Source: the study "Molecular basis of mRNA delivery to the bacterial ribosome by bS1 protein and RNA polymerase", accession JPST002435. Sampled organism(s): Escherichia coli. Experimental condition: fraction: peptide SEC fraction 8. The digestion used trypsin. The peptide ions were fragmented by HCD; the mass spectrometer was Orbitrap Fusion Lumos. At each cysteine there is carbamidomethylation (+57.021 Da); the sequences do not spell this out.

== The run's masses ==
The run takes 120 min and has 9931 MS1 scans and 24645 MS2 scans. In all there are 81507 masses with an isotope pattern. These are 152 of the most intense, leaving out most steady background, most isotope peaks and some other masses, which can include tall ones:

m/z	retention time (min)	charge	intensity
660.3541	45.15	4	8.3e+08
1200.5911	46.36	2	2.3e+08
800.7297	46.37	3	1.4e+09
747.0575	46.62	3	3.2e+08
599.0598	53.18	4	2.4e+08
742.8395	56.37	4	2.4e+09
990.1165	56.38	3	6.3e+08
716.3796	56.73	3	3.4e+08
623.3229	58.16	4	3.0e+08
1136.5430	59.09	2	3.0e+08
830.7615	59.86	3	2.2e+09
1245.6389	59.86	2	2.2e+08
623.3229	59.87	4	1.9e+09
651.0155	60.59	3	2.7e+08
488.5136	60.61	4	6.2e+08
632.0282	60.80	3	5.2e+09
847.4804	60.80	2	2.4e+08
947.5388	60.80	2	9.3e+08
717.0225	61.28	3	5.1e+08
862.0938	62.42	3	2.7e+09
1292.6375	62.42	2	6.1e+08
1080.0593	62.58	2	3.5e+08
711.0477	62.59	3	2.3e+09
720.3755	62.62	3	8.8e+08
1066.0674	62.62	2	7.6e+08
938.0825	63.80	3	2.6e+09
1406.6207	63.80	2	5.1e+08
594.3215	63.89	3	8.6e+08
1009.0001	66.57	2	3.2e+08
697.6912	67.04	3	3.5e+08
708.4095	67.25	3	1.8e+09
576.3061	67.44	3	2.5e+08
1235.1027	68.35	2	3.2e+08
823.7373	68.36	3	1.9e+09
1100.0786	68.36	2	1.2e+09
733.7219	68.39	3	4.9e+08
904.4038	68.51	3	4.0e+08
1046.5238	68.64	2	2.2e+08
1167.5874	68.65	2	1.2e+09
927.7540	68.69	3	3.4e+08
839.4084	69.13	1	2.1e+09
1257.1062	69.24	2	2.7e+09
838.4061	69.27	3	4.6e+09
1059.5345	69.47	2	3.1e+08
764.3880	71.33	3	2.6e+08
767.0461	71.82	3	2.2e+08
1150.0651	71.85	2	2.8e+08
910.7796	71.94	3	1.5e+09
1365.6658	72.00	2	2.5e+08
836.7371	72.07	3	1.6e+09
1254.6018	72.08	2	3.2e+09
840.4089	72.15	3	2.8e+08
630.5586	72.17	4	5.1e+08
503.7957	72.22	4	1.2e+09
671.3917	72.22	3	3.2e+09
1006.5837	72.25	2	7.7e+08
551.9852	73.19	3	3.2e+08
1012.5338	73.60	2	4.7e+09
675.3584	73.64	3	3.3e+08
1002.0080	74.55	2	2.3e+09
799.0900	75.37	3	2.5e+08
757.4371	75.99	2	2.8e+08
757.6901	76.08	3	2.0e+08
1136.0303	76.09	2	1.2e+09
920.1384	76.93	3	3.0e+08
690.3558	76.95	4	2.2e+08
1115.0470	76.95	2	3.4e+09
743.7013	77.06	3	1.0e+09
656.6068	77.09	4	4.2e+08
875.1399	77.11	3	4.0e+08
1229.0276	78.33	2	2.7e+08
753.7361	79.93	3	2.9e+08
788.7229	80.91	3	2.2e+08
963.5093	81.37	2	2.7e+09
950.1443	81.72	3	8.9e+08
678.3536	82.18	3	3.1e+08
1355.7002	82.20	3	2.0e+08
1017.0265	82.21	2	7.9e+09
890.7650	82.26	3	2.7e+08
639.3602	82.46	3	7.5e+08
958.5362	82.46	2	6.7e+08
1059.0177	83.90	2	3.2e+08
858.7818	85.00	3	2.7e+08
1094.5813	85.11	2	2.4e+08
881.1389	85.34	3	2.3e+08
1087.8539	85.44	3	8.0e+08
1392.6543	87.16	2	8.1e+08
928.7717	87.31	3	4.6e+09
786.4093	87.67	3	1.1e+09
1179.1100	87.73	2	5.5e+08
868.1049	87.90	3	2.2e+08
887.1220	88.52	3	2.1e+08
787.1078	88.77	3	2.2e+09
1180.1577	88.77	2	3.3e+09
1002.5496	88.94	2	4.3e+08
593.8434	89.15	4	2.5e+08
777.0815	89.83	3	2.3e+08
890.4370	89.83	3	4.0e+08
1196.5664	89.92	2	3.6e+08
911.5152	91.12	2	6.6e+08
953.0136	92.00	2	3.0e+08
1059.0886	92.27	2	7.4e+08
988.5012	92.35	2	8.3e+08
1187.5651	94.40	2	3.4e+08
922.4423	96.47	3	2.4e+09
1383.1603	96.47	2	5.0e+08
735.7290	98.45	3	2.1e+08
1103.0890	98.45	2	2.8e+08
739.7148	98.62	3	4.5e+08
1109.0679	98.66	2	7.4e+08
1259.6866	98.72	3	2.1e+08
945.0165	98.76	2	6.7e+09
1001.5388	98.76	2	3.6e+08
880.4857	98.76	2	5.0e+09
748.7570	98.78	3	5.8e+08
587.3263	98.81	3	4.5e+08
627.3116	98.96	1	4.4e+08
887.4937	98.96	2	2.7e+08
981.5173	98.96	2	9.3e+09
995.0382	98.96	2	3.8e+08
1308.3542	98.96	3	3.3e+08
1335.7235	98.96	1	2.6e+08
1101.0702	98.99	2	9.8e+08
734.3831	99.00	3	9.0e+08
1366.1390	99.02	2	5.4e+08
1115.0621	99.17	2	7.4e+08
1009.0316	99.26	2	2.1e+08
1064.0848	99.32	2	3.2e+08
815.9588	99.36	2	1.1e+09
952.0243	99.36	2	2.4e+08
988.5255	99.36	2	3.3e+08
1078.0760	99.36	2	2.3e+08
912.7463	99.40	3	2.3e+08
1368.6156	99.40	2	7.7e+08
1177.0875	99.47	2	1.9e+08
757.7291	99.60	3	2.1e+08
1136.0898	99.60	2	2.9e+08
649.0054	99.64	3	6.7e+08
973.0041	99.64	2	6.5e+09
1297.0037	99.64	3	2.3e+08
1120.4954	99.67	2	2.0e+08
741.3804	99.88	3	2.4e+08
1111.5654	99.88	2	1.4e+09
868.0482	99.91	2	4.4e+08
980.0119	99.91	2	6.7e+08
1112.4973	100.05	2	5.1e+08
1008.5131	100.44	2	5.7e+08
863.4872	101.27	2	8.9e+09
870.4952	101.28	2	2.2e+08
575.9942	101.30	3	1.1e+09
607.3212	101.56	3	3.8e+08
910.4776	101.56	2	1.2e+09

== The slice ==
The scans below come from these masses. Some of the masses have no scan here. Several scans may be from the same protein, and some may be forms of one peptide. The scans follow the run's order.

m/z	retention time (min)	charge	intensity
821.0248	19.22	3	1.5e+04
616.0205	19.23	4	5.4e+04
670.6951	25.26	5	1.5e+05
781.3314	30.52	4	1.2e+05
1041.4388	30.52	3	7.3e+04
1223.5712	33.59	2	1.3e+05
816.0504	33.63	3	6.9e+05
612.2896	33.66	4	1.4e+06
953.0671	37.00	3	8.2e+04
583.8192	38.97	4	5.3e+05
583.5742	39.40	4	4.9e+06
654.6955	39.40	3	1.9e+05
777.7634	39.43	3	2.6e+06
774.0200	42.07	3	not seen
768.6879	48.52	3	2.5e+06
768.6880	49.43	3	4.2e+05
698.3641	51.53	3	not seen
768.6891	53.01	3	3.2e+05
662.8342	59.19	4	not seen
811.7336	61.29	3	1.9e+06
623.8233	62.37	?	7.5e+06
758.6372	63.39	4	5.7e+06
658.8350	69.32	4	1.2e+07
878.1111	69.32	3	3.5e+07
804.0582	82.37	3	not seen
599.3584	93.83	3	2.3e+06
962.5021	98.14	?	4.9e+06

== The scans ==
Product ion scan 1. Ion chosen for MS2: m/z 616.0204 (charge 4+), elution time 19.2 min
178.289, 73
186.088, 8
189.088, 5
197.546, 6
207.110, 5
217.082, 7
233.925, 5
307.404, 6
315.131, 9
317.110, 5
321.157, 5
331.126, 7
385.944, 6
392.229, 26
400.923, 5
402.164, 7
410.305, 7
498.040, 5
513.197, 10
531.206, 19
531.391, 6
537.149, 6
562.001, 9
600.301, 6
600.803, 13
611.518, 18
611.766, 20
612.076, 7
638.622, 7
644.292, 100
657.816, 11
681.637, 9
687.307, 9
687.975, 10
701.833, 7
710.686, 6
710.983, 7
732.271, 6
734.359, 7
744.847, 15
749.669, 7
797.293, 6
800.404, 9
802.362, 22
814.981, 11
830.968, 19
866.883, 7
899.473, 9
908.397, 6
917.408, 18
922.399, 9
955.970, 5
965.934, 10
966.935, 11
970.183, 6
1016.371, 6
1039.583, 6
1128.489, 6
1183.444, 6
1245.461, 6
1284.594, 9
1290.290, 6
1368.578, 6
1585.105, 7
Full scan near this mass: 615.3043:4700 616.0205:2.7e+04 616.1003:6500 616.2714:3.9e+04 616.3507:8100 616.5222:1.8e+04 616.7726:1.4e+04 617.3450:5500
Matched peaks: 644.29 [y17³⁺] | 802.36 [y14²⁺] | 611.77 [p-NH3⁴⁺] | 531.21 [b5] | 611.52 [p-H2O⁴⁺] | 917.41 [y16²⁺] | 744.85 [y13²⁺] | 657.82 [y11²⁺] | 965.93 [y17²⁺] | 513.20 [b5-H2O] | 562.00 [y20⁴⁺] | 315.13 [int. NAE] | 800.40 [y7] | 899.47 [y8] | 687.31 [y18³⁺] | 186.09 [int. NA] | 217.08 [b2] | 331.13 [b3] | 866.88 [y15²⁺] | 402.16 [b4] | 710.98 [y19³⁺] | 600.30 [y10²⁺] | 908.40 [y16-H2O²⁺] | 189.09 [a2]
Sequence: TDNAEPTEDSSDYHVTTSQHAR - high, 99%
From: Translation initiation factor IF-2 (infB, P0A706)

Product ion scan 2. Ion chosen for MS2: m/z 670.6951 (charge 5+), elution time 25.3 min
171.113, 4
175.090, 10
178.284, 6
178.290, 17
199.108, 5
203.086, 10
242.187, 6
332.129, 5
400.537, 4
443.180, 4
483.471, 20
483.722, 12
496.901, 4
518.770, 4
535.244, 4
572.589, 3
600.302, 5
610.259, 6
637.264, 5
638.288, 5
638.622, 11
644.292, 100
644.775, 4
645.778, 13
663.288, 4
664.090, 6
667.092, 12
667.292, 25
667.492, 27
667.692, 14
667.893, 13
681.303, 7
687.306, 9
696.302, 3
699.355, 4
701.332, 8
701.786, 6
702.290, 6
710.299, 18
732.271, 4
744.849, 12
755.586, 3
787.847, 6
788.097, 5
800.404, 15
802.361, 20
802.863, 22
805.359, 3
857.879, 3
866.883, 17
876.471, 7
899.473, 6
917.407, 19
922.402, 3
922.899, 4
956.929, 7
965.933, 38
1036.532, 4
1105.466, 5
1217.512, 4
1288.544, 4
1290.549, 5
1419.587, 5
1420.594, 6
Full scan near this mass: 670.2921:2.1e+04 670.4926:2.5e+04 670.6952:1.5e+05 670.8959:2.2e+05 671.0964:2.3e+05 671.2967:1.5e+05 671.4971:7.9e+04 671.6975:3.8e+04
Compared with scan 1, this peptide measures about 888.39 Da heavier. The peaks in common include that scan's y10²⁺, y13²⁺, y14²⁺, y15²⁺, y16²⁺, y17²⁺, y17³⁺ and y18³⁺. Moved by the same mass: scan 1's b2 to 1105.47 (b9 here), b4 to 1290.55 (b11 here), b5 to 1419.59 (b12 here).
Matched peaks: 644.29 [y17³⁺] | 965.93 [y17²⁺] | 667.49 [p-NH3⁵⁺+i] | 667.29 [p-NH3⁵⁺] | 802.86 [y14²⁺+i] | 802.36 [y14²⁺] | 917.41 [y16²⁺] | 710.30 [b12²⁺] | 866.88 [y15²⁺] | 800.40 [y7] | 667.69 [p-NH3⁵⁺+2i] | 667.89 [p-NH3⁵⁺+3i] | 645.78 [b11²⁺] | 744.85 [y13²⁺] | 667.09 [p-H2O⁵⁺] | 203.09 [b2] | 175.09 [a2] | 687.31 [y18³⁺] | 701.33 [y12²⁺] | 956.93 [y17-H2O²⁺] | 899.47 [y8] | 610.26 [b10²⁺] | 702.29 [b12-NH3²⁺+i] | 1420.59 [b12+i] | 701.79 [b12-NH3²⁺] | 600.30 [y10²⁺] | 332.13 [b3] | 1419.59 [b12] | 1290.55 [b11] | 637.26 [b11-NH3²⁺] | 1105.47 [b9] | 199.11 [int. PT] | 400.54 [y10³⁺] | 171.11 [int. PT-CO] | 518.77 [y9²⁺] | 535.24 [y14³⁺] | 699.36 [y6] | 1036.53 [y9] | 496.90 [y13³⁺] | 443.18 [int. PTED] | 857.88 [y15-H2O²⁺]
Sequence: MAEENKWTDNAEPTEDSSDYHVTTSQHAR - high, 99%
From: Translation initiation factor IF-2 (infB, P0A706)

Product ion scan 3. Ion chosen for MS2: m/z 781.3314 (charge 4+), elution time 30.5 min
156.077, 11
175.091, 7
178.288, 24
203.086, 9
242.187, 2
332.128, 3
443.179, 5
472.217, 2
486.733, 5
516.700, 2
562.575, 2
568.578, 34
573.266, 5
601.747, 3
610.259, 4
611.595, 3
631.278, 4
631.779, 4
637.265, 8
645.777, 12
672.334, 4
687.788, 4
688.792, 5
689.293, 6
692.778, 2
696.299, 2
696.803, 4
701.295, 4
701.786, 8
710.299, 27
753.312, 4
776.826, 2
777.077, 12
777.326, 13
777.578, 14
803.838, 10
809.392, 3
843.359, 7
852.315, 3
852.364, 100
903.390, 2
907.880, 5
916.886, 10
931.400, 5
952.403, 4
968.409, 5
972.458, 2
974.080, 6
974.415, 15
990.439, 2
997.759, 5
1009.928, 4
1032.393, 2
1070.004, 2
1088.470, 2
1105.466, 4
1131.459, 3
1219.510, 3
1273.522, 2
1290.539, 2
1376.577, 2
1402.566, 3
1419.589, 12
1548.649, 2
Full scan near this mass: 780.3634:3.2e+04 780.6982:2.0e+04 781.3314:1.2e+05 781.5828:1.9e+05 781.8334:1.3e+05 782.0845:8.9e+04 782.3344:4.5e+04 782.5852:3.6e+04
Relative to scan 2, this peptide measures about 227.14 Da lighter. Shared peaks include that scan's b2, b3, b9, b10²⁺, b11, b11²⁺, b12 and b12²⁺. Shifted by that mass, divided by the ion's charge: that scan's y6 to 472.22 (y4 here), y7 to 573.27 (y5 here), y8 to 672.33 (y6 here), y9 to 809.39 (y7 here), y10²⁺ to 486.73 (y8²⁺ here).
Matched peaks: 852.36 [y15²⁺] | 568.58 [y15³⁺] | 710.30 [b12²⁺] | 974.42 [y25³⁺+i] | 777.58 [p-NH3⁴⁺+2i] | 777.33 [p-NH3⁴⁺+i] | 1419.59 [b12] | 777.08 [p-NH3⁴⁺] | 645.78 [b11²⁺] | 156.08 [y1] | 803.84 [y14²⁺] | 916.89 [y16²⁺] | 203.09 [b2] | 701.79 [b12-NH3²⁺] | 637.27 [b11-NH3²⁺] | 175.09 [a2] | 843.36 [y15-H2O²⁺] | 974.08 [y25³⁺] | 689.29 [y12²⁺+i] | 573.27 [y5] | 997.76 [y26³⁺] | 688.79 [y12²⁺] | 486.73 [y8²⁺] | 907.88 [y16-H2O²⁺] | 443.18 [int. PTED] | 672.33 [y6] | 631.78 [y11²⁺+i] | 631.28 [y11²⁺] | 753.31 [y13²⁺] | 610.26 [b10²⁺] | 701.30 [b12-H2O²⁺] | 952.40 [y17²⁺] | 1105.47 [b9] | 1402.57 [b12-NH3] | 601.75 [b10-NH3²⁺] | 332.13 [b3] | 1219.51 [b10] | 611.60 [y16³⁺] | 809.39 [y7] | 972.46 [y8] | 776.83 [p-H2O⁴⁺] | 990.44 [b8] | 472.22 [y4] | 1273.52 [b11-NH3] | 1376.58 [y12] | 1290.54 [b11]
Sequence: MAEENKWTDNAEPTEDSSDYHVTTSQH - high, 99%
From: Translation initiation factor IF-2 (infB, P0A706)

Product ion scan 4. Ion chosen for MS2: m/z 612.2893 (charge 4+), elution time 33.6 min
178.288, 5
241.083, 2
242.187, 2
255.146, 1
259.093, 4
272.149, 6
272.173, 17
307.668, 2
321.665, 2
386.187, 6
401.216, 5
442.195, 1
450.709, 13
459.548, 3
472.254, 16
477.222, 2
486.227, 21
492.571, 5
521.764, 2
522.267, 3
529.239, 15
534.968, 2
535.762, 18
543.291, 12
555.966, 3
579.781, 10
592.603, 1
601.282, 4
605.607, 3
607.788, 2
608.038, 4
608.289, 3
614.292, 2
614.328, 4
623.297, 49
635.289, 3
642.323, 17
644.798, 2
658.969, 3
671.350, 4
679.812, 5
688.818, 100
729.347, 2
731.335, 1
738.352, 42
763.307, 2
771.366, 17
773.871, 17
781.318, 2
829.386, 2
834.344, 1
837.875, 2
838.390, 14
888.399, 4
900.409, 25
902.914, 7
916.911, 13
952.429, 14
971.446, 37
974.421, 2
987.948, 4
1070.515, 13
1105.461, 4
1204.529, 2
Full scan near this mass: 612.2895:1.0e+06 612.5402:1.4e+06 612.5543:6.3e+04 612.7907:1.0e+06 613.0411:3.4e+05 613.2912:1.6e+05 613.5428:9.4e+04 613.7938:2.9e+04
Matched peaks: 688.82 [y13²⁺] | 623.30 [y12²⁺] | 738.35 [y14²⁺] | 971.45 [b8] | 900.41 [b7] | 486.23 [b8²⁺] | 535.76 [b9²⁺] | 771.37 [b6] | 642.32 [b5] | 272.17 [y2] | 773.87 [y15²⁺] | 472.25 [y4] | 529.24 [b4] | 838.39 [y16²⁺] | 952.43 [b17²⁺] | 916.91 [b16²⁺] | 1070.52 [b9] | 450.71 [b7²⁺] | 543.29 [y5] | 579.78 [y11²⁺] | 902.91 [y17²⁺] | 272.15 [y5²⁺] | 386.19 [b6²⁺] | 401.22 [y3] | 492.57 [y14³⁺] | 679.81 [y13-H2O²⁺] | 601.28 [b10²⁺] | 608.04 [p-NH3⁴⁺] | 888.40 [b15²⁺] | 259.09 [int. EE] | 987.95 [b18²⁺] | 671.35 [y7] | 614.33 [y6] | 522.27 [y10²⁺] | 608.29 [p-NH3⁴⁺+i] | 635.29 [b17³⁺] | 459.55 [y13³⁺] | 658.97 [b18³⁺] | 321.67 [b5²⁺] | 307.67 [y6²⁺] | 644.80 [b11²⁺] | 829.39 [y16-H2O²⁺] | 729.35 [y14-H2O²⁺] | 837.88 [b14²⁺] | 614.29 [y12-H2O²⁺] | 241.08 [int. EE-H2O] | 607.79 [p-H2O⁴⁺] | 477.22 [b8-H2O²⁺] | 442.20 [b7-NH3²⁺] | 592.60 [b15³⁺] | 255.15 [y2-NH3]
Sequence: RENELEEAVMSDRDTGAAAEPR - high, 99%
From: Translation initiation factor IF-2 (infB, P0A706)

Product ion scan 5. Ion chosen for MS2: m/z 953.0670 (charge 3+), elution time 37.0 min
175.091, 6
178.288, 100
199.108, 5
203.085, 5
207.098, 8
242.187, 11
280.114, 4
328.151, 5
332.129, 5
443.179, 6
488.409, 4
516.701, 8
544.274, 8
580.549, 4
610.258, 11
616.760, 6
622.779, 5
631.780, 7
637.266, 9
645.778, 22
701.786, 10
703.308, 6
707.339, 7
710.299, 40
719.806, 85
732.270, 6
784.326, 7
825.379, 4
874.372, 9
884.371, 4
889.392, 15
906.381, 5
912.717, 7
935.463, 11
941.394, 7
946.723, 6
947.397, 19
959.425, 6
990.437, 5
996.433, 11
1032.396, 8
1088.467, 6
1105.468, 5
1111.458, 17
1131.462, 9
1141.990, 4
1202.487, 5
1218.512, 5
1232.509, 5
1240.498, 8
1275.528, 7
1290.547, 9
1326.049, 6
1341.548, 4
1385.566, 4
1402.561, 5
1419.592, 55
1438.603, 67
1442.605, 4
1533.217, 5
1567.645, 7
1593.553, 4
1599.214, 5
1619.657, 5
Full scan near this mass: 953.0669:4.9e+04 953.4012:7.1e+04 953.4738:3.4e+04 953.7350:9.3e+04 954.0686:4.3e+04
Relative to scan 3, the neutral mass is about 265.12 Da lighter. The peaks in common include that scan's b3, b8, b9, b10²⁺, b11, b11²⁺, b12 and b12²⁺. Moved by the same mass, divided by the ion's charge: scan 3's y4 to 207.10 (y2 here), y7 to 544.27 (y5 here), y8 to 707.34 (y6 here), y12 to 1111.46 (y10 here), y15²⁺ to 719.81 (y13²⁺ here).
Matched peaks: 719.81 [y13²⁺] | 1438.60 [y13] | 1419.59 [b12] | 710.30 [b12²⁺] | 645.78 [b11²⁺] | 947.40 [p-NH3³⁺] | 1111.46 [y10] | 889.39 [b7] | 610.26 [b10²⁺] | 996.43 [y9] | 701.79 [b12-NH3²⁺] | 637.27 [b11-NH3²⁺] | 1290.55 [b11] | 207.10 [y2] | 544.27 [y5] | 1240.50 [y11] | 784.33 [y14²⁺] | 1567.65 [y14] | 707.34 [y6] | 1275.53 [b22²⁺] | 703.31 [b6] | 175.09 [a2] | 443.18 [int. PTED] | 1326.05 [b23²⁺] | 1105.47 [b9] | 332.13 [b3] | 990.44 [b8] | 328.15 [int. EPT] | 199.11 [int. PT] | 1402.56 [b12-NH3] | 1202.49 [b10-NH3] | 203.09 [b2] | 1341.55 [y12] | 1141.99 [y20²⁺]
Sequence: MAEENKWTDNAEPTEDSSDYHVTTS - high, 99%
From: Translation initiation factor IF-2 (infB, P0A706)

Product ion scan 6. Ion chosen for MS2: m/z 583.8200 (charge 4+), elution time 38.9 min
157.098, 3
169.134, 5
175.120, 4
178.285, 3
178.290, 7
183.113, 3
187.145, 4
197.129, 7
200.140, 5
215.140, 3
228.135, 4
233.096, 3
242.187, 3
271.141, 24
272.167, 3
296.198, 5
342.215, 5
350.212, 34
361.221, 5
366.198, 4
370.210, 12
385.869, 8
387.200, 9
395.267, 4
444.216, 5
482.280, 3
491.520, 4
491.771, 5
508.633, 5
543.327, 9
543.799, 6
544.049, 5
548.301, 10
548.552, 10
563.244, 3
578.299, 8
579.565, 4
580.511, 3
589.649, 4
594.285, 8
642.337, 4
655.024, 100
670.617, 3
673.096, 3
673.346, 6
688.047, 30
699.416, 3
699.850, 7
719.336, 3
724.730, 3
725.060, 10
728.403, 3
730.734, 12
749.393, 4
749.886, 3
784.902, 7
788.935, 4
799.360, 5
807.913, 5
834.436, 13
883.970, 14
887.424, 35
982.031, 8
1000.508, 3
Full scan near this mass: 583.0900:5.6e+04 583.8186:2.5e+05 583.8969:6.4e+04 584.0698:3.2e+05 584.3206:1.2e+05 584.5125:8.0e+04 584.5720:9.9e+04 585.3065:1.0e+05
Matched peaks: 655.02 [y18³⁺] | 688.05 [y19³⁺] | 271.14 [b3] | 883.97 [y16²⁺] | 834.44 [y15²⁺] | 730.73 [y20³⁺] | 370.21 [b4] | 548.55 [y20⁴⁺+i] | 548.30 [y20⁴⁺] | 387.20 [y3] | 982.03 [y18²⁺] | 784.90 [y14²⁺] | 699.85 [y12²⁺] | 197.13 [int. VP] | 169.13 [int. VP-CO] | 799.36 [y7] | 296.20 [int. VPV] | 200.14 [int. QV-CO] | 342.22 [a4] | 589.65 [y16³⁺] | 175.12 [y1] | 395.27 [int. VPVV] | 642.34 [y11²⁺] | 228.14 [int. QV] | 579.57 [p-NH3⁴⁺] | 242.19 [int. KI]
Sequence: AAQVPVVVAVN(+0.98)KIDKPEADPDR - high, 98%
From: Translation initiation factor IF-2 (infB, P0A706)

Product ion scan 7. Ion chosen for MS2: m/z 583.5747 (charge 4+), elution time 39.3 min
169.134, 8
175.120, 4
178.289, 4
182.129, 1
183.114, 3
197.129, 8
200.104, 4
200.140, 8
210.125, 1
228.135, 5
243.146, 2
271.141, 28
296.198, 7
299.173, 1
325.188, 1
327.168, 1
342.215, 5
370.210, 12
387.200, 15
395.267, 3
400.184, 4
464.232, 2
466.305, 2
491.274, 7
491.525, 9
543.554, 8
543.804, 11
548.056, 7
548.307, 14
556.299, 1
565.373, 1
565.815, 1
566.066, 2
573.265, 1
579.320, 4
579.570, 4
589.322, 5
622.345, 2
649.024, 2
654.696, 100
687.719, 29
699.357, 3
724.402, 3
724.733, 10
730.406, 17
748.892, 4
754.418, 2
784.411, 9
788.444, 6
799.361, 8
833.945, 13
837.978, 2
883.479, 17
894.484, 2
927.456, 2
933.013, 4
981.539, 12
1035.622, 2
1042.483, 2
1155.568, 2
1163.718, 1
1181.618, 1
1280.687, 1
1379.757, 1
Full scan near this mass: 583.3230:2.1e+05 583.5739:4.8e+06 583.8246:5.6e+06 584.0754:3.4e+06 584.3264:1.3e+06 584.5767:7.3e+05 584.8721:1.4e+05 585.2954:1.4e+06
Relative to scan 6, the neutral mass is about 0.98 Da lighter. The peaks in common include scan 6's b3, b4, y1, y3 and y7. Moved by the same mass, divided by the ion's charge: that scan's y12²⁺ to 699.36, y14²⁺ to 784.41, y15²⁺ to 833.95, y16²⁺ to 883.48, y16³⁺ to 589.32.
Matched peaks: 654.70 [y18³⁺] | 687.72 [y19³⁺] | 271.14 [b3] | 883.48 [y16²⁺] | 730.41 [y20³⁺] | 387.20 [y3] | 548.31 [y20⁴⁺+i] | 833.95 [y15²⁺] | 981.54 [y18²⁺] | 370.21 [b4] | 784.41 [y14²⁺] | 197.13 [int. VP] | 799.36 [y7] | 169.13 [int. VP-CO] | 200.14 [int. QV-CO] | 548.06 [y20⁴⁺] | 296.20 [int. VPV] | 589.32 [y16³⁺] | 342.22 [a4] | 228.14 [int. QV] | 748.89 [y13²⁺] | 579.32 [p-NH3⁴⁺] | 400.18 [y7²⁺] | 933.01 [y17²⁺] | 579.57 [p-NH3⁴⁺+i] | 175.12 [y1] | 200.10 [int. AQ] | 699.36 [y12²⁺] | 395.27 [int. VPVV] | 1042.48 [y9] | 622.35 [y17³⁺] | 566.07 [y21⁴⁺+i] | 927.46 [y8] | 464.23 [y8²⁺] | 466.31 [int. PVVVA] | 243.15 [a3] | 1155.57 [y10] | 299.17 [int. AQV] | 565.82 [y21⁴⁺] | 325.19 [int. QVP] | 556.30 [y15³⁺] | 565.37 [int. PVVVAV] | 573.27 [y5]
Sequence: AAQVPVVVAVNKIDKPEADPDR - high, 99%
From: Translation initiation factor IF-2 (infB, P0A706)

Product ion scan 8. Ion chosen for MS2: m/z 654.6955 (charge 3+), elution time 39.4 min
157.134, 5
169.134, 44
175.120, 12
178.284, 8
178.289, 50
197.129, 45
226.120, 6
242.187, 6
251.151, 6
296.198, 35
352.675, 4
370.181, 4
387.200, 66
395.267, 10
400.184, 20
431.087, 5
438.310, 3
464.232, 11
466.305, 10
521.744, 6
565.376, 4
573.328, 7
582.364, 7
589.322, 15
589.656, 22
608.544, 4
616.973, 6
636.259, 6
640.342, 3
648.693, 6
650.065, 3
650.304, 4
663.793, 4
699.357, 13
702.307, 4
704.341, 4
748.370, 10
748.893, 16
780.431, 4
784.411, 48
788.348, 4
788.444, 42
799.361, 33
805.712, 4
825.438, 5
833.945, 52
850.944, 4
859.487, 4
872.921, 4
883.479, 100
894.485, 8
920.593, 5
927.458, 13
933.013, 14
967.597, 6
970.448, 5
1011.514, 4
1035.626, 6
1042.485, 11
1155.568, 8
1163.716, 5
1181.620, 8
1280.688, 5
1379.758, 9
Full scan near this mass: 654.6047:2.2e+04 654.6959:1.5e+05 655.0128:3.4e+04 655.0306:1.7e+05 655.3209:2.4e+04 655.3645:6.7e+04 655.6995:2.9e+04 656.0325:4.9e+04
Against scan 7, this peptide measures about 369.21 Da lighter. The two peak together, so the shorter may have broken off the longer in the ion source. Shared peaks include scan 7's y10, y12²⁺, y13²⁺, y14²⁺, y15²⁺, y16²⁺, y16³⁺ and y17²⁺.
Matched peaks: 883.48 [y16²⁺] | 387.20 [y3] | 833.95 [y15²⁺] | 784.41 [y14²⁺] | 197.13 [b2] | 169.13 [a2] | 788.44 [b15²⁺] | 296.20 [b3] | 799.36 [y7] | 589.66 [y16³⁺+i] | 400.18 [y7²⁺] | 748.89 [y13²⁺] | 589.32 [y16³⁺] | 933.01 [y17²⁺] | 699.36 [y12²⁺] | 927.46 [y8] | 175.12 [y1] | 464.23 [y8²⁺] | 1042.49 [y9] | 466.31 [b5] | 395.27 [b4] | 894.49 [b17²⁺] | 1155.57 [y10] | 582.36 [b11²⁺] | 242.19 [int. KI] | 648.69 [p-H2O³⁺] | 521.74 [y9²⁺] | 1035.63 [b10] | 920.59 [b9] | 825.44 [y15-NH3²⁺] | 1163.72 [b11] | 702.31 [y6] | 565.38 [b6] | 438.31 [a5]
Sequence: PVVVAVNKIDKPEADPDR - high, 99%
From: Translation initiation factor IF-2 (infB, P0A706)

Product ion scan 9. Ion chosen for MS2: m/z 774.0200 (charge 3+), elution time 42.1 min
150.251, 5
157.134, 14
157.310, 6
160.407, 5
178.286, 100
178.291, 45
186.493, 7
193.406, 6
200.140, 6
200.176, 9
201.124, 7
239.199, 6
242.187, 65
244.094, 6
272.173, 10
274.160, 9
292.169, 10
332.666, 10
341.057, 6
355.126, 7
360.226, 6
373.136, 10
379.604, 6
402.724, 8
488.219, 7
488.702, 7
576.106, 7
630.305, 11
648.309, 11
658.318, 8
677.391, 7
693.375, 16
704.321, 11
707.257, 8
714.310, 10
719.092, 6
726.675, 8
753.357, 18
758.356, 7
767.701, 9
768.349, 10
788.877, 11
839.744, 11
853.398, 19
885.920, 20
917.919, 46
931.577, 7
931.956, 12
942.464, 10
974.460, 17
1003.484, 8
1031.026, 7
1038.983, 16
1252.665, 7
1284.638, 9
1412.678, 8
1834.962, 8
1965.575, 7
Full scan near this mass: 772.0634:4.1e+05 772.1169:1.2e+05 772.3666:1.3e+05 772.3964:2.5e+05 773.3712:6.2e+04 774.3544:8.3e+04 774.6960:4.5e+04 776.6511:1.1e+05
Matched peaks: none made
Sequence: not identified

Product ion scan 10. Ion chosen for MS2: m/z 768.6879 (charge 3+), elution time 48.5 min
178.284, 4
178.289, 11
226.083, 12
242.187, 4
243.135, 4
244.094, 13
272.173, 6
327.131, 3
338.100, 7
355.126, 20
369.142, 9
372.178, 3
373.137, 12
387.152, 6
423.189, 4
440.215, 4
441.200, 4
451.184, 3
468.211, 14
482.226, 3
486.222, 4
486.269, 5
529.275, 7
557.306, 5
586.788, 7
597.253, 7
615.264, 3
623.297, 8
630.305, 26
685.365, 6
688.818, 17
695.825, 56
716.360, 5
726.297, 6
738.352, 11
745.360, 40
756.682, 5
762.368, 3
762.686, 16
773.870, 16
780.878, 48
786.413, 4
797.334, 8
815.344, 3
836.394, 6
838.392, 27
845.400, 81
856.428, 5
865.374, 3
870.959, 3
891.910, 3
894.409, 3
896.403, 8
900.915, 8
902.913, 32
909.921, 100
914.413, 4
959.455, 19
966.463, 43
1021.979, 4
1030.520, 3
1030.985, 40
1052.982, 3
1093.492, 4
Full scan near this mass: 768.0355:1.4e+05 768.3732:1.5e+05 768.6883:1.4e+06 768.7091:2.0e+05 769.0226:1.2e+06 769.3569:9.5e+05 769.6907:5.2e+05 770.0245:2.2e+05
Matched peaks: 909.92 [y17²⁺] | 845.40 [y16²⁺] | 695.83 [y13²⁺] | 780.88 [y15²⁺] | 966.46 [y18²⁺] | 745.36 [y14²⁺] | 1030.99 [y19²⁺] | 630.31 [y12²⁺] | 355.13 [b3-H2O] | 762.69 [p-H2O³⁺] | 468.21 [b4-H2O] | 244.09 [b2] | 373.14 [b3] | 226.08 [b2-H2O] | 900.92 [y17-H2O²⁺] | 896.40 [b8-H2O] | 797.33 [b7-H2O] | 597.25 [b5-H2O] | 586.79 [y11²⁺] | 529.28 [y10²⁺] | 685.37 [y7] | 272.17 [y2] | 726.30 [b6-H2O] | 836.39 [y16-H2O²⁺] | 557.31 [y5] | 486.27 [y4] | 1021.98 [y19-H2O²⁺] | 243.14 [int. EL] | 486.22 [b4] | 786.41 [y8] | 914.41 [b8] | 372.18 [int. ELE] | 815.34 [b7] | 865.37 [b16-H2O²⁺] | 615.26 [b5]
Sequence: ENELEEAVMSDRDTGAAAE(+14.02)PR - fairly high, 85%
From: Translation initiation factor IF-2 (infB, P0A706)

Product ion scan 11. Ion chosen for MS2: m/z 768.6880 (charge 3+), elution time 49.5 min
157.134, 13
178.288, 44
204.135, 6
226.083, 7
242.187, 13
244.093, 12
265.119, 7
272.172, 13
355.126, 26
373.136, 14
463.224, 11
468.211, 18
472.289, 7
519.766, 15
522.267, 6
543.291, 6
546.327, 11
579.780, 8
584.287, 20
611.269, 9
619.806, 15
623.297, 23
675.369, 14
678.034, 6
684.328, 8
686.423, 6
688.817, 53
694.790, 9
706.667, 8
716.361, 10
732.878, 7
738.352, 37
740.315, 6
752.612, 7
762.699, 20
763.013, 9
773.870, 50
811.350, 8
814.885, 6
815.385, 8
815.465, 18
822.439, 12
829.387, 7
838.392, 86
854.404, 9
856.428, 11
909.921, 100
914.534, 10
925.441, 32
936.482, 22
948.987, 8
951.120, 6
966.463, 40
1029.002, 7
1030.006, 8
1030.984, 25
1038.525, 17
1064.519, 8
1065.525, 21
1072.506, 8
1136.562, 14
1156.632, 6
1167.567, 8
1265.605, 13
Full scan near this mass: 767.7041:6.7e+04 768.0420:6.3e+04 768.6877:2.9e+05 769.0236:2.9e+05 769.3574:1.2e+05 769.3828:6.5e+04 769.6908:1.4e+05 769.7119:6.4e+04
Same precursor as scan 10. A modification may sit on another residue here, which would move the fragments between the two sites. The peaks in common include scan 10's b2, b3, y2, y17²⁺, y18²⁺ and y19²⁺.
Matched peaks: 909.92 [y17²⁺] | 838.39 [y16²⁺] | 688.82 [y13²⁺] | 773.87 [y15²⁺] | 966.46 [y18²⁺] | 738.35 [y14²⁺] | 355.13 [b3-H2O] | 1030.98 [y19²⁺] | 623.30 [y12²⁺] | 468.21 [b4-H2O] | 373.14 [b3] | 272.17 [y2] | 244.09 [b2] | 611.27 [b5-H2O] | 763.01 [p-NH3³⁺] | 579.78 [y11²⁺] | 811.35 [b7-H2O] | 226.08 [b2-H2O] | 829.39 [y16-H2O²⁺] | 522.27 [y10²⁺] | 543.29 [y5] | 740.32 [b6-H2O]
Sequence: ENELE(+14.02)EAVMSDRDTGAAAEPR - fairly high, 90%
From: Translation initiation factor IF-2 (infB, P0A706)

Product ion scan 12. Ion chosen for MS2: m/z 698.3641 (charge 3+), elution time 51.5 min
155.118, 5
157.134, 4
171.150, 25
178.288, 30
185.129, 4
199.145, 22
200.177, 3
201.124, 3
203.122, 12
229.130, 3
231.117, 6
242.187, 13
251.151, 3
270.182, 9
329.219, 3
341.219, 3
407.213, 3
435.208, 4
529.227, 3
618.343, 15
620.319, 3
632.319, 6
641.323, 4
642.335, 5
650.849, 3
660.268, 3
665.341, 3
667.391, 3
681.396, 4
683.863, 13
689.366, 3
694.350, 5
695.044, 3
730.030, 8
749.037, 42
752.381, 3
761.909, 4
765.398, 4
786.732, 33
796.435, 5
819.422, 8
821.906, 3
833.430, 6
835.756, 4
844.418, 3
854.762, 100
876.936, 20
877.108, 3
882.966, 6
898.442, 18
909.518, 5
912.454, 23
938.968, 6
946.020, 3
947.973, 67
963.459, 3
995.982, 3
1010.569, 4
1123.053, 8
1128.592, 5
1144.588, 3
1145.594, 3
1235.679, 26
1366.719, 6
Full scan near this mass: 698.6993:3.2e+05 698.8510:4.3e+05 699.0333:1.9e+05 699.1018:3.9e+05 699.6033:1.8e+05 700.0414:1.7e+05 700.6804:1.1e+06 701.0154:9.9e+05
Matched peaks: 947.97 [y18²⁺] | 1235.68 [y11] | 171.15 [a2] | 912.45 [y17²⁺] | 199.15 [b2] | 876.94 [y16²⁺] | 618.34 [y11²⁺] | 242.19 [a3] | 683.86 [y12²⁺] | 203.12 [int. VM-CO] | 270.18 [b3] | 819.42 [y15²⁺] | 632.32 [y18³⁺] | 1366.72 [y12] | 938.97 [y18-H2O²⁺] | 231.12 [int. VM] | 796.44 [y7] | 909.52 [y8] | 1010.57 [y9] | 185.13 [int. AI] | 157.13 [int. AI-CO] | 761.91 [y14²⁺] | 341.22 [b4] | 201.12 [y2-NH3] | 665.34 [y19³⁺] | 667.39 [y6]
Sequence: VVAADDGVMPQTIEAIQHAK - high, 99%
From: Translation initiation factor IF-2 (infB, P0A706)

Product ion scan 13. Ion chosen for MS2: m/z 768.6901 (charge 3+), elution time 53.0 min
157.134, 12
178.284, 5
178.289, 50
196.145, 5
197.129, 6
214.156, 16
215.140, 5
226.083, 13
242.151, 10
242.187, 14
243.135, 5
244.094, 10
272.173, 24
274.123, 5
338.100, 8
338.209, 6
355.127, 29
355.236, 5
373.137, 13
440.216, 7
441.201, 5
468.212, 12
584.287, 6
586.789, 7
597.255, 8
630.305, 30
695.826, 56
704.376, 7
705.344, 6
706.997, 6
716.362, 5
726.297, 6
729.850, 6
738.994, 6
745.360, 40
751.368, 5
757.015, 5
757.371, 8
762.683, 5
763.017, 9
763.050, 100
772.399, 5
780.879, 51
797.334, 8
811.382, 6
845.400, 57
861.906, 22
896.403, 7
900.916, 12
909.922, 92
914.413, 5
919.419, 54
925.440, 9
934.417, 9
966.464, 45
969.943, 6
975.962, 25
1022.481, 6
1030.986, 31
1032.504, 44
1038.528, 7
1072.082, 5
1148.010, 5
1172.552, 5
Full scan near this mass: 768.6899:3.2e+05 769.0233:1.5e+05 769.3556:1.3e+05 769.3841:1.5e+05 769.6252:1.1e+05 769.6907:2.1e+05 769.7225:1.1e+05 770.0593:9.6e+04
Matched peaks: none made
Sequence: no reliable match

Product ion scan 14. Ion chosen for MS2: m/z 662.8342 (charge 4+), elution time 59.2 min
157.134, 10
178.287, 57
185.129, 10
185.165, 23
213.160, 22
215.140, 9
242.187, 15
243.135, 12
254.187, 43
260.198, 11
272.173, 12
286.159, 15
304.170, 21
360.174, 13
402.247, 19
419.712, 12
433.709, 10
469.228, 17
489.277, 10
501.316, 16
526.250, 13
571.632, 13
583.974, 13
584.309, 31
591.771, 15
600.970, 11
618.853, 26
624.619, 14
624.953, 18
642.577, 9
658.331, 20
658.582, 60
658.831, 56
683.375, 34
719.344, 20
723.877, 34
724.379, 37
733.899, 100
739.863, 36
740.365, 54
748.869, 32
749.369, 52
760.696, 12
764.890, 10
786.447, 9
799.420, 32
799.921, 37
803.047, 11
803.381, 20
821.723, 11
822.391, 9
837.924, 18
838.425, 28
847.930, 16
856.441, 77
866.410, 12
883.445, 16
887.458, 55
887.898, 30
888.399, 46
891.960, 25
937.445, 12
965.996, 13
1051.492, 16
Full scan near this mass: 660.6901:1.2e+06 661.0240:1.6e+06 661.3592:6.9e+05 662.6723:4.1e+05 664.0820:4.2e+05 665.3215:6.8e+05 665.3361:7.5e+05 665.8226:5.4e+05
Matched peaks: 733.90 [y13²⁺] | 856.44 [y15²⁺] | 658.58 [p-NH3⁴⁺] | 658.83 [p-NH3⁴⁺+i] | 799.92 [y14²⁺+i] | 683.38 [y12²⁺] | 799.42 [y14²⁺] | 618.85 [y11²⁺] | 891.96 [y16²⁺] | 658.33 [p-H2O⁴⁺] | 719.34 [b6] | 469.23 [b8²⁺] | 883.45 [y16-NH3²⁺] | 847.93 [y15-NH3²⁺] | 1051.49 [b9] | 591.77 [b10²⁺] | 242.19 [y2-H2O] | 360.17 [b6²⁺] | 526.25 [b9²⁺] | 866.41 [b7] | 937.45 [b8] | 260.20 [y2] | 433.71 [b7²⁺]
Sequence: SKLENM(+15.99)FANMTEGEVHEVNIVLK - fairly high, 90%
From: Translation initiation factor IF-2 (infB, P0A706)

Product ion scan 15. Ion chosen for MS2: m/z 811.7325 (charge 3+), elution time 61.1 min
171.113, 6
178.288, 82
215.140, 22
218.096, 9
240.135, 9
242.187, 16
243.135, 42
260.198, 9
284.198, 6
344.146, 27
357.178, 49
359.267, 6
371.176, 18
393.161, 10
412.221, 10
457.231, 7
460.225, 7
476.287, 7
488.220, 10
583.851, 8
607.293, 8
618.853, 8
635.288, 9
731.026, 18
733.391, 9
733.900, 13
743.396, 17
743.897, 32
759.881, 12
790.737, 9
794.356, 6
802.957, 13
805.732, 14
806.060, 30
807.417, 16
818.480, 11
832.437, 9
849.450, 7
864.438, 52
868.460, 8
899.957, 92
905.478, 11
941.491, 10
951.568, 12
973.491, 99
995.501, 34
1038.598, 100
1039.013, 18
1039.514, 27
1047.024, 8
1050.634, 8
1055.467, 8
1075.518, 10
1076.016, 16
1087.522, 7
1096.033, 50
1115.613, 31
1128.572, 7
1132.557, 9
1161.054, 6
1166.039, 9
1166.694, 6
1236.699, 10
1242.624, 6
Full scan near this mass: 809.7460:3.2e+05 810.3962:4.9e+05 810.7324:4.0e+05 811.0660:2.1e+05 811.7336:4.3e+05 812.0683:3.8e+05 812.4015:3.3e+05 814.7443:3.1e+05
Relative to scan 14, the neutral mass is about 215.13 Da lighter. Recurring here: scan 14's y2, y11²⁺ and y13²⁺.
Matched peaks: 973.49 [y17²⁺] | 899.96 [y16²⁺] | 864.44 [y15²⁺] | 1096.03 [y19²⁺] | 357.18 [b3] | 243.14 [b2] | 806.06 [p-NH3³⁺] | 1039.51 [y18²⁺+i] | 215.14 [a2] | 731.03 [y19³⁺] | 1039.01 [y18²⁺] | 807.42 [y14²⁺] | 242.19 [y2-H2O] | 805.73 [p-H2O³⁺] | 733.90 [y13²⁺] | 951.57 [y8] | 488.22 [b4] | 393.16 [int. NMF] | 941.49 [y17-CH4SO²⁺] | 1236.70 [y11] | 260.20 [y2] | 832.44 [y15-CH4SO²⁺] | 635.29 [b5] | 1050.63 [y9] | 607.29 [a5] | 618.85 [y11²⁺] | 1087.52 [y19-NH3²⁺] | 476.29 [y8²⁺] | 460.23 [a4] | 359.27 [y3]
Sequence: LENMFANM(+15.99)TEGEVHEVNIVLK - high, 99%
From: Translation initiation factor IF-2 (infB, P0A706)

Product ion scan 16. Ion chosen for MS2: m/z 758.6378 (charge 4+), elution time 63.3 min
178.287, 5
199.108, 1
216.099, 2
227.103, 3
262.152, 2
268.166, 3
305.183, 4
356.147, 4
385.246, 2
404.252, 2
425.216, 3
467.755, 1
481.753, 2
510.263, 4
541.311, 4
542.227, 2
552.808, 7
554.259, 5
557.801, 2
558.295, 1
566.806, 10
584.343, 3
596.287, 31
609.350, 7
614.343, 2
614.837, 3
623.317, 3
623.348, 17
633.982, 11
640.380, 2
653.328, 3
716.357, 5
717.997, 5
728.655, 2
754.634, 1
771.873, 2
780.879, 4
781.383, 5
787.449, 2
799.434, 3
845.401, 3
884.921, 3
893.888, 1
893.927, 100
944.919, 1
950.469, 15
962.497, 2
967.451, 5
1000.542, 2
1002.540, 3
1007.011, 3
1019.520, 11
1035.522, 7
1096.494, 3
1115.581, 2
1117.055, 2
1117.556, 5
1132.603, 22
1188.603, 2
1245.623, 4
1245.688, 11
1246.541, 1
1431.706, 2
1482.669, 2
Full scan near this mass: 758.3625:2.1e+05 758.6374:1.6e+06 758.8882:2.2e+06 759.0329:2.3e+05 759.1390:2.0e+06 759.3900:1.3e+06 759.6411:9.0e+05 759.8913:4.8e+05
Matched peaks: 893.93 [y16²⁺] | 596.29 [y16³⁺] | 1132.60 [b10] | 623.35 [b11²⁺] | 950.47 [y17²⁺] | 633.98 [y17³⁺] | 1019.52 [b9] | 1245.69 [b11] | 566.81 [b10²⁺] | 1035.52 [y19²⁺] | 781.38 [y14²⁺+i] | 716.36 [y13²⁺] | 305.18 [y3] | 356.15 [int. PEE] | 780.88 [y14²⁺] | 541.31 [y5] | 1245.62 [y12] | 510.26 [b9²⁺] | 799.43 [b7] | 623.32 [y12²⁺] | 845.40 [y15²⁺] | 884.92 [y16-H2O²⁺] | 227.10 [int. PE] | 1002.54 [y9] | 1007.01 [y18²⁺] | 584.34 [b5] | 614.84 [b11-NH3²⁺] | 787.45 [y7] | 1431.71 [y13] | 962.50 [b8] | 404.25 [y4] | 640.38 [y6] | 262.15 [y5-H2O²⁺] | 1188.60 [y11] | 1115.58 [b10-NH3] | 216.10 [int. SQ] | 542.23 [int. PEEW] | 1117.06 [y20²⁺] | 557.80 [b10-H2O²⁺] | 481.75 [b8²⁺] | 771.87 [y14-H2O²⁺] | 614.34 [b11-H2O²⁺] | 199.11 [int. PE-CO] | 558.30 [b10-NH3²⁺]
Sequence: VKNELSQYGILPEEWGGESQFVHVSAK - high, 99%
From: Translation initiation factor IF-2 (infB, P0A706)

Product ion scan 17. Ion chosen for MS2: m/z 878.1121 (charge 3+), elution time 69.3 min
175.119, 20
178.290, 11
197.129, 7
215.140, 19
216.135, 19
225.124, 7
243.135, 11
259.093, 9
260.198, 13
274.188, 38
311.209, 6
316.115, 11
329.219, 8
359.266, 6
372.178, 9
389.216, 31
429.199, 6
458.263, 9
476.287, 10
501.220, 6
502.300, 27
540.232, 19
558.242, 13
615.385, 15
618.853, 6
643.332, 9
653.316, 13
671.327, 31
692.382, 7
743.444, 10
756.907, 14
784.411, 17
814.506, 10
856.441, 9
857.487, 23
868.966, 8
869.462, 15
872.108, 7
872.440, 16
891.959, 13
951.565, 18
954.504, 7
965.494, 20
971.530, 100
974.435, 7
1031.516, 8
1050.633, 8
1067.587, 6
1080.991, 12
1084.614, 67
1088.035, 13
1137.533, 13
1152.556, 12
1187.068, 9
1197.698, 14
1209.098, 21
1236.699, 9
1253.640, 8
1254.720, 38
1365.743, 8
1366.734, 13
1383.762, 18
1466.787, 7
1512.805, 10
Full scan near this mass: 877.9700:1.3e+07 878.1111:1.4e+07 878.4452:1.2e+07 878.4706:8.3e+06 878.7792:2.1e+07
Against scan 14, the neutral mass is about 15.99 Da lighter. The peaks in common include scan 14's y2, y11²⁺, y15²⁺ and y16²⁺.
Matched peaks: 1209.10 [y21²⁺] | 965.49 [y17²⁺] | 216.14 [b2] | 951.57 [y8] | 872.44 [p-NH3³⁺] | 891.96 [y16²⁺] | 1088.04 [y19²⁺] | 260.20 [y2] | 1137.53 [b20²⁺] | 1152.56 [y20²⁺] | 1080.99 [b19²⁺] | 316.12 [int. EGE] | 476.29 [y8²⁺] | 814.51 [y7] | 1187.07 [b21²⁺] | 1236.70 [y11] | 856.44 [y15²⁺] | 458.26 [b4] | 1050.63 [y9] | 1365.74 [y12] | 329.22 [b3] | 1466.79 [y13] | 974.44 [b17²⁺] | 872.11 [p-H2O³⁺] | 311.21 [b3-H2O] | 618.85 [y11²⁺] | 359.27 [y3]
Sequence: SKLENMFANMTEGEVHEVNIVLK - high, 99%
From: Translation initiation factor IF-2 (infB, P0A706)

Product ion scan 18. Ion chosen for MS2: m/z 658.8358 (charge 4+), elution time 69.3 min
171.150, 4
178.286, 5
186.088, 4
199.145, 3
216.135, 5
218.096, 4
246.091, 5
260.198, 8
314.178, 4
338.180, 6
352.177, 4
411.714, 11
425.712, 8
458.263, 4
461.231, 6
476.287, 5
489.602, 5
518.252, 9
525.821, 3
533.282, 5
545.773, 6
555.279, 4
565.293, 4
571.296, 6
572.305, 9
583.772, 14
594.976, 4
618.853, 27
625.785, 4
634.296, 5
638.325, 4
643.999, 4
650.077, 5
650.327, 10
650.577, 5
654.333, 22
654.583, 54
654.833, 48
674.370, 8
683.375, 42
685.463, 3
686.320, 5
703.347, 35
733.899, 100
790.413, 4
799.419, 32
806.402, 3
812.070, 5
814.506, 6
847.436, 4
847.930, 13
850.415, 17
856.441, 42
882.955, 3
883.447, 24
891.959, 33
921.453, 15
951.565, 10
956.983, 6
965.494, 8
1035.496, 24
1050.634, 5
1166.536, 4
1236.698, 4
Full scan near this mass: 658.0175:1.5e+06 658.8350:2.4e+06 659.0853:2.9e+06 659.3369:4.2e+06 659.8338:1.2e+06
The same neutral mass as scan 17, in a different charge state and at about the same time. The peaks in common include scan 17's y8, y8²⁺, y9, y11, y11²⁺, y15²⁺, y16²⁺ and y17²⁺.
Matched peaks: 733.90 [y13²⁺] | 654.58 [p-NH3⁴⁺] | 654.83 [p-NH3⁴⁺+i] | 683.38 [y12²⁺] | 856.44 [y15²⁺] | 703.35 [b6] | 891.96 [y16²⁺] | 799.42 [y14²⁺] | 618.85 [y11²⁺] | 1035.50 [b9] | 883.45 [y16-NH3²⁺] | 654.33 [p-H2O⁴⁺] | 850.42 [b7] | 921.45 [b8] | 583.77 [b10²⁺] | 847.93 [y15-NH3²⁺] | 951.57 [y8] | 572.31 [b5] | 518.25 [b9²⁺] | 674.37 [y12-H2O²⁺] | 425.71 [b7²⁺] | 965.49 [y17²⁺] | 260.20 [y2] | 461.23 [b8²⁺] | 814.51 [y7] | 571.30 [y15³⁺] | 956.98 [y17-NH3²⁺] | 686.32 [b6-NH3] | 634.30 [b11²⁺] | 216.14 [b2] | 533.28 [y14³⁺] | 476.29 [y8²⁺] | 1050.63 [y9] | 489.60 [y13³⁺] | 246.09 [int. NM] | 1166.54 [b10] | 1236.70 [y11] | 790.41 [y14-H2O²⁺] | 644.00 [y17³⁺] | 186.09 [int. AN] | 218.10 [int. NM-CO] | 594.98 [y16³⁺] | 847.44 [y15-H2O²⁺] | 625.79 [b11-NH3²⁺] | 555.28 [b5-NH3] | 352.18 [b6²⁺] | 458.26 [b4] | 806.40 [y21³⁺] | 525.82 [y9²⁺] | 882.96 [y16-H2O²⁺] | 685.46 [y6]
Sequence: SKLENMFANMTEGEVHEVNIVLK - high, 99%
From: Translation initiation factor IF-2 (infB, P0A706)

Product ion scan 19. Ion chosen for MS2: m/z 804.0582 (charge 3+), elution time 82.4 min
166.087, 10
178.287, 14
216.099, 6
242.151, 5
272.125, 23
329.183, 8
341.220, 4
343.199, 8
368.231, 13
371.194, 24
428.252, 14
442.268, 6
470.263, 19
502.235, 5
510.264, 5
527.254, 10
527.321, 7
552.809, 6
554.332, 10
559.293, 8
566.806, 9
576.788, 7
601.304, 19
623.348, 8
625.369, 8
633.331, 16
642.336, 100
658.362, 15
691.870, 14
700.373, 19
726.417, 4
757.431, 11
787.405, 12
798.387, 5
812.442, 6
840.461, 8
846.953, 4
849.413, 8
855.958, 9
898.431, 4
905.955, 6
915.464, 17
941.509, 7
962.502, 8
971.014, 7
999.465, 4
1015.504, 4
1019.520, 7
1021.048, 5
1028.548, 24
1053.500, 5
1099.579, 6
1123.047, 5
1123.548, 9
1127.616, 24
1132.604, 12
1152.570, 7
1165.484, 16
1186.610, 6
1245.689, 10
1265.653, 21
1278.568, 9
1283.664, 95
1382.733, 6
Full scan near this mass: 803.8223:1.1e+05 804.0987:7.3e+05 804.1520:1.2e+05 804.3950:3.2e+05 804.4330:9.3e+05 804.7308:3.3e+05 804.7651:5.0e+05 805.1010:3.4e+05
Compared with scan 16, this peptide measures about 621.37 Da lighter. Shared peaks include scan 16's b8, b9, b9²⁺, b10, b10²⁺, b11 and b11²⁺.
Matched peaks: 1165.48 [y10] | 1132.60 [b10] | 166.09 [y1] | 1245.69 [b11] | 1278.57 [y11] | 1123.55 [b20²⁺+i] | 566.81 [b10²⁺] | 623.35 [b11²⁺] | 962.50 [b8] | 1019.52 [b9] | 1123.05 [b20²⁺] | 798.39 [p-NH3³⁺] | 510.26 [b9²⁺] | 1015.50 [b18²⁺]
Sequence: VKNELSQYGILPEEWGGESQF - fairly high, 85%
From: Translation initiation factor IF-2 (infB, P0A706)

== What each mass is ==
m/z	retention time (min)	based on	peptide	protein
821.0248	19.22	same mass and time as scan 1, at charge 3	TDNAEPTEDSSDYHVTTSQHAR	infB
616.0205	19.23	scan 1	TDNAEPTEDSSDYHVTTSQHAR	infB
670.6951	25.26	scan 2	MAEENKWTDNAEPTEDSSDYHVTTSQHAR	infB
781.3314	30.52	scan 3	MAEENKWTDNAEPTEDSSDYHVTTSQH	infB
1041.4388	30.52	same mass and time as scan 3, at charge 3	MAEENKWTDNAEPTEDSSDYHVTTSQH	infB
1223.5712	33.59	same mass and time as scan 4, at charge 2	RENELEEAVMSDRDTGAAAEPR	infB
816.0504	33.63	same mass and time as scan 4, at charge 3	RENELEEAVMSDRDTGAAAEPR	infB
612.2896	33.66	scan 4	RENELEEAVMSDRDTGAAAEPR	infB
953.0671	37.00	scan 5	MAEENKWTDNAEPTEDSSDYHVTTS	infB
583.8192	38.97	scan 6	AAQVPVVVAVN(+0.98)KIDKPEADPDR	infB
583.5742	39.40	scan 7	AAQVPVVVAVNKIDKPEADPDR	infB
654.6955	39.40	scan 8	PVVVAVNKIDKPEADPDR	infB
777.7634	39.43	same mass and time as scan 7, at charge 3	AAQVPVVVAVNKIDKPEADPDR	infB
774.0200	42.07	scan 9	no label	-
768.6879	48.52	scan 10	ENELEEAVMSDRDTGAAAE(+14.02)PR	infB
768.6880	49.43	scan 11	ENELE(+14.02)EAVMSDRDTGAAAEPR	infB
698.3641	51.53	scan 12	VVAADDGVMPQTIEAIQHAK	infB
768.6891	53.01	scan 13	no label	-
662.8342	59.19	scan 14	SKLENM(+15.99)FANMTEGEVHEVNIVLK	infB
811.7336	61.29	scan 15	LENMFANM(+15.99)TEGEVHEVNIVLK	infB
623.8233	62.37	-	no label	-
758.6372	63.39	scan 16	VKNELSQYGILPEEWGGESQFVHVSAK	infB
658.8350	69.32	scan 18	SKLENMFANMTEGEVHEVNIVLK	infB
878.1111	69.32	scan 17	SKLENMFANMTEGEVHEVNIVLK	infB
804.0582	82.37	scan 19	VKNELSQYGILPEEWGGESQF	infB
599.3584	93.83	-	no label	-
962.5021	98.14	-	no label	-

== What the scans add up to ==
- Scans 1, 2, 3, 4, 5, 6, 7, 8, 10, 11, 12, 14, 15, 16, 17, 18 and 19: 13 peptides of Translation initiation factor IF-2 (infB, P0A706). These scans cover residues 209-237, 369-390, 468-536 and 672-694 of its 890 residues.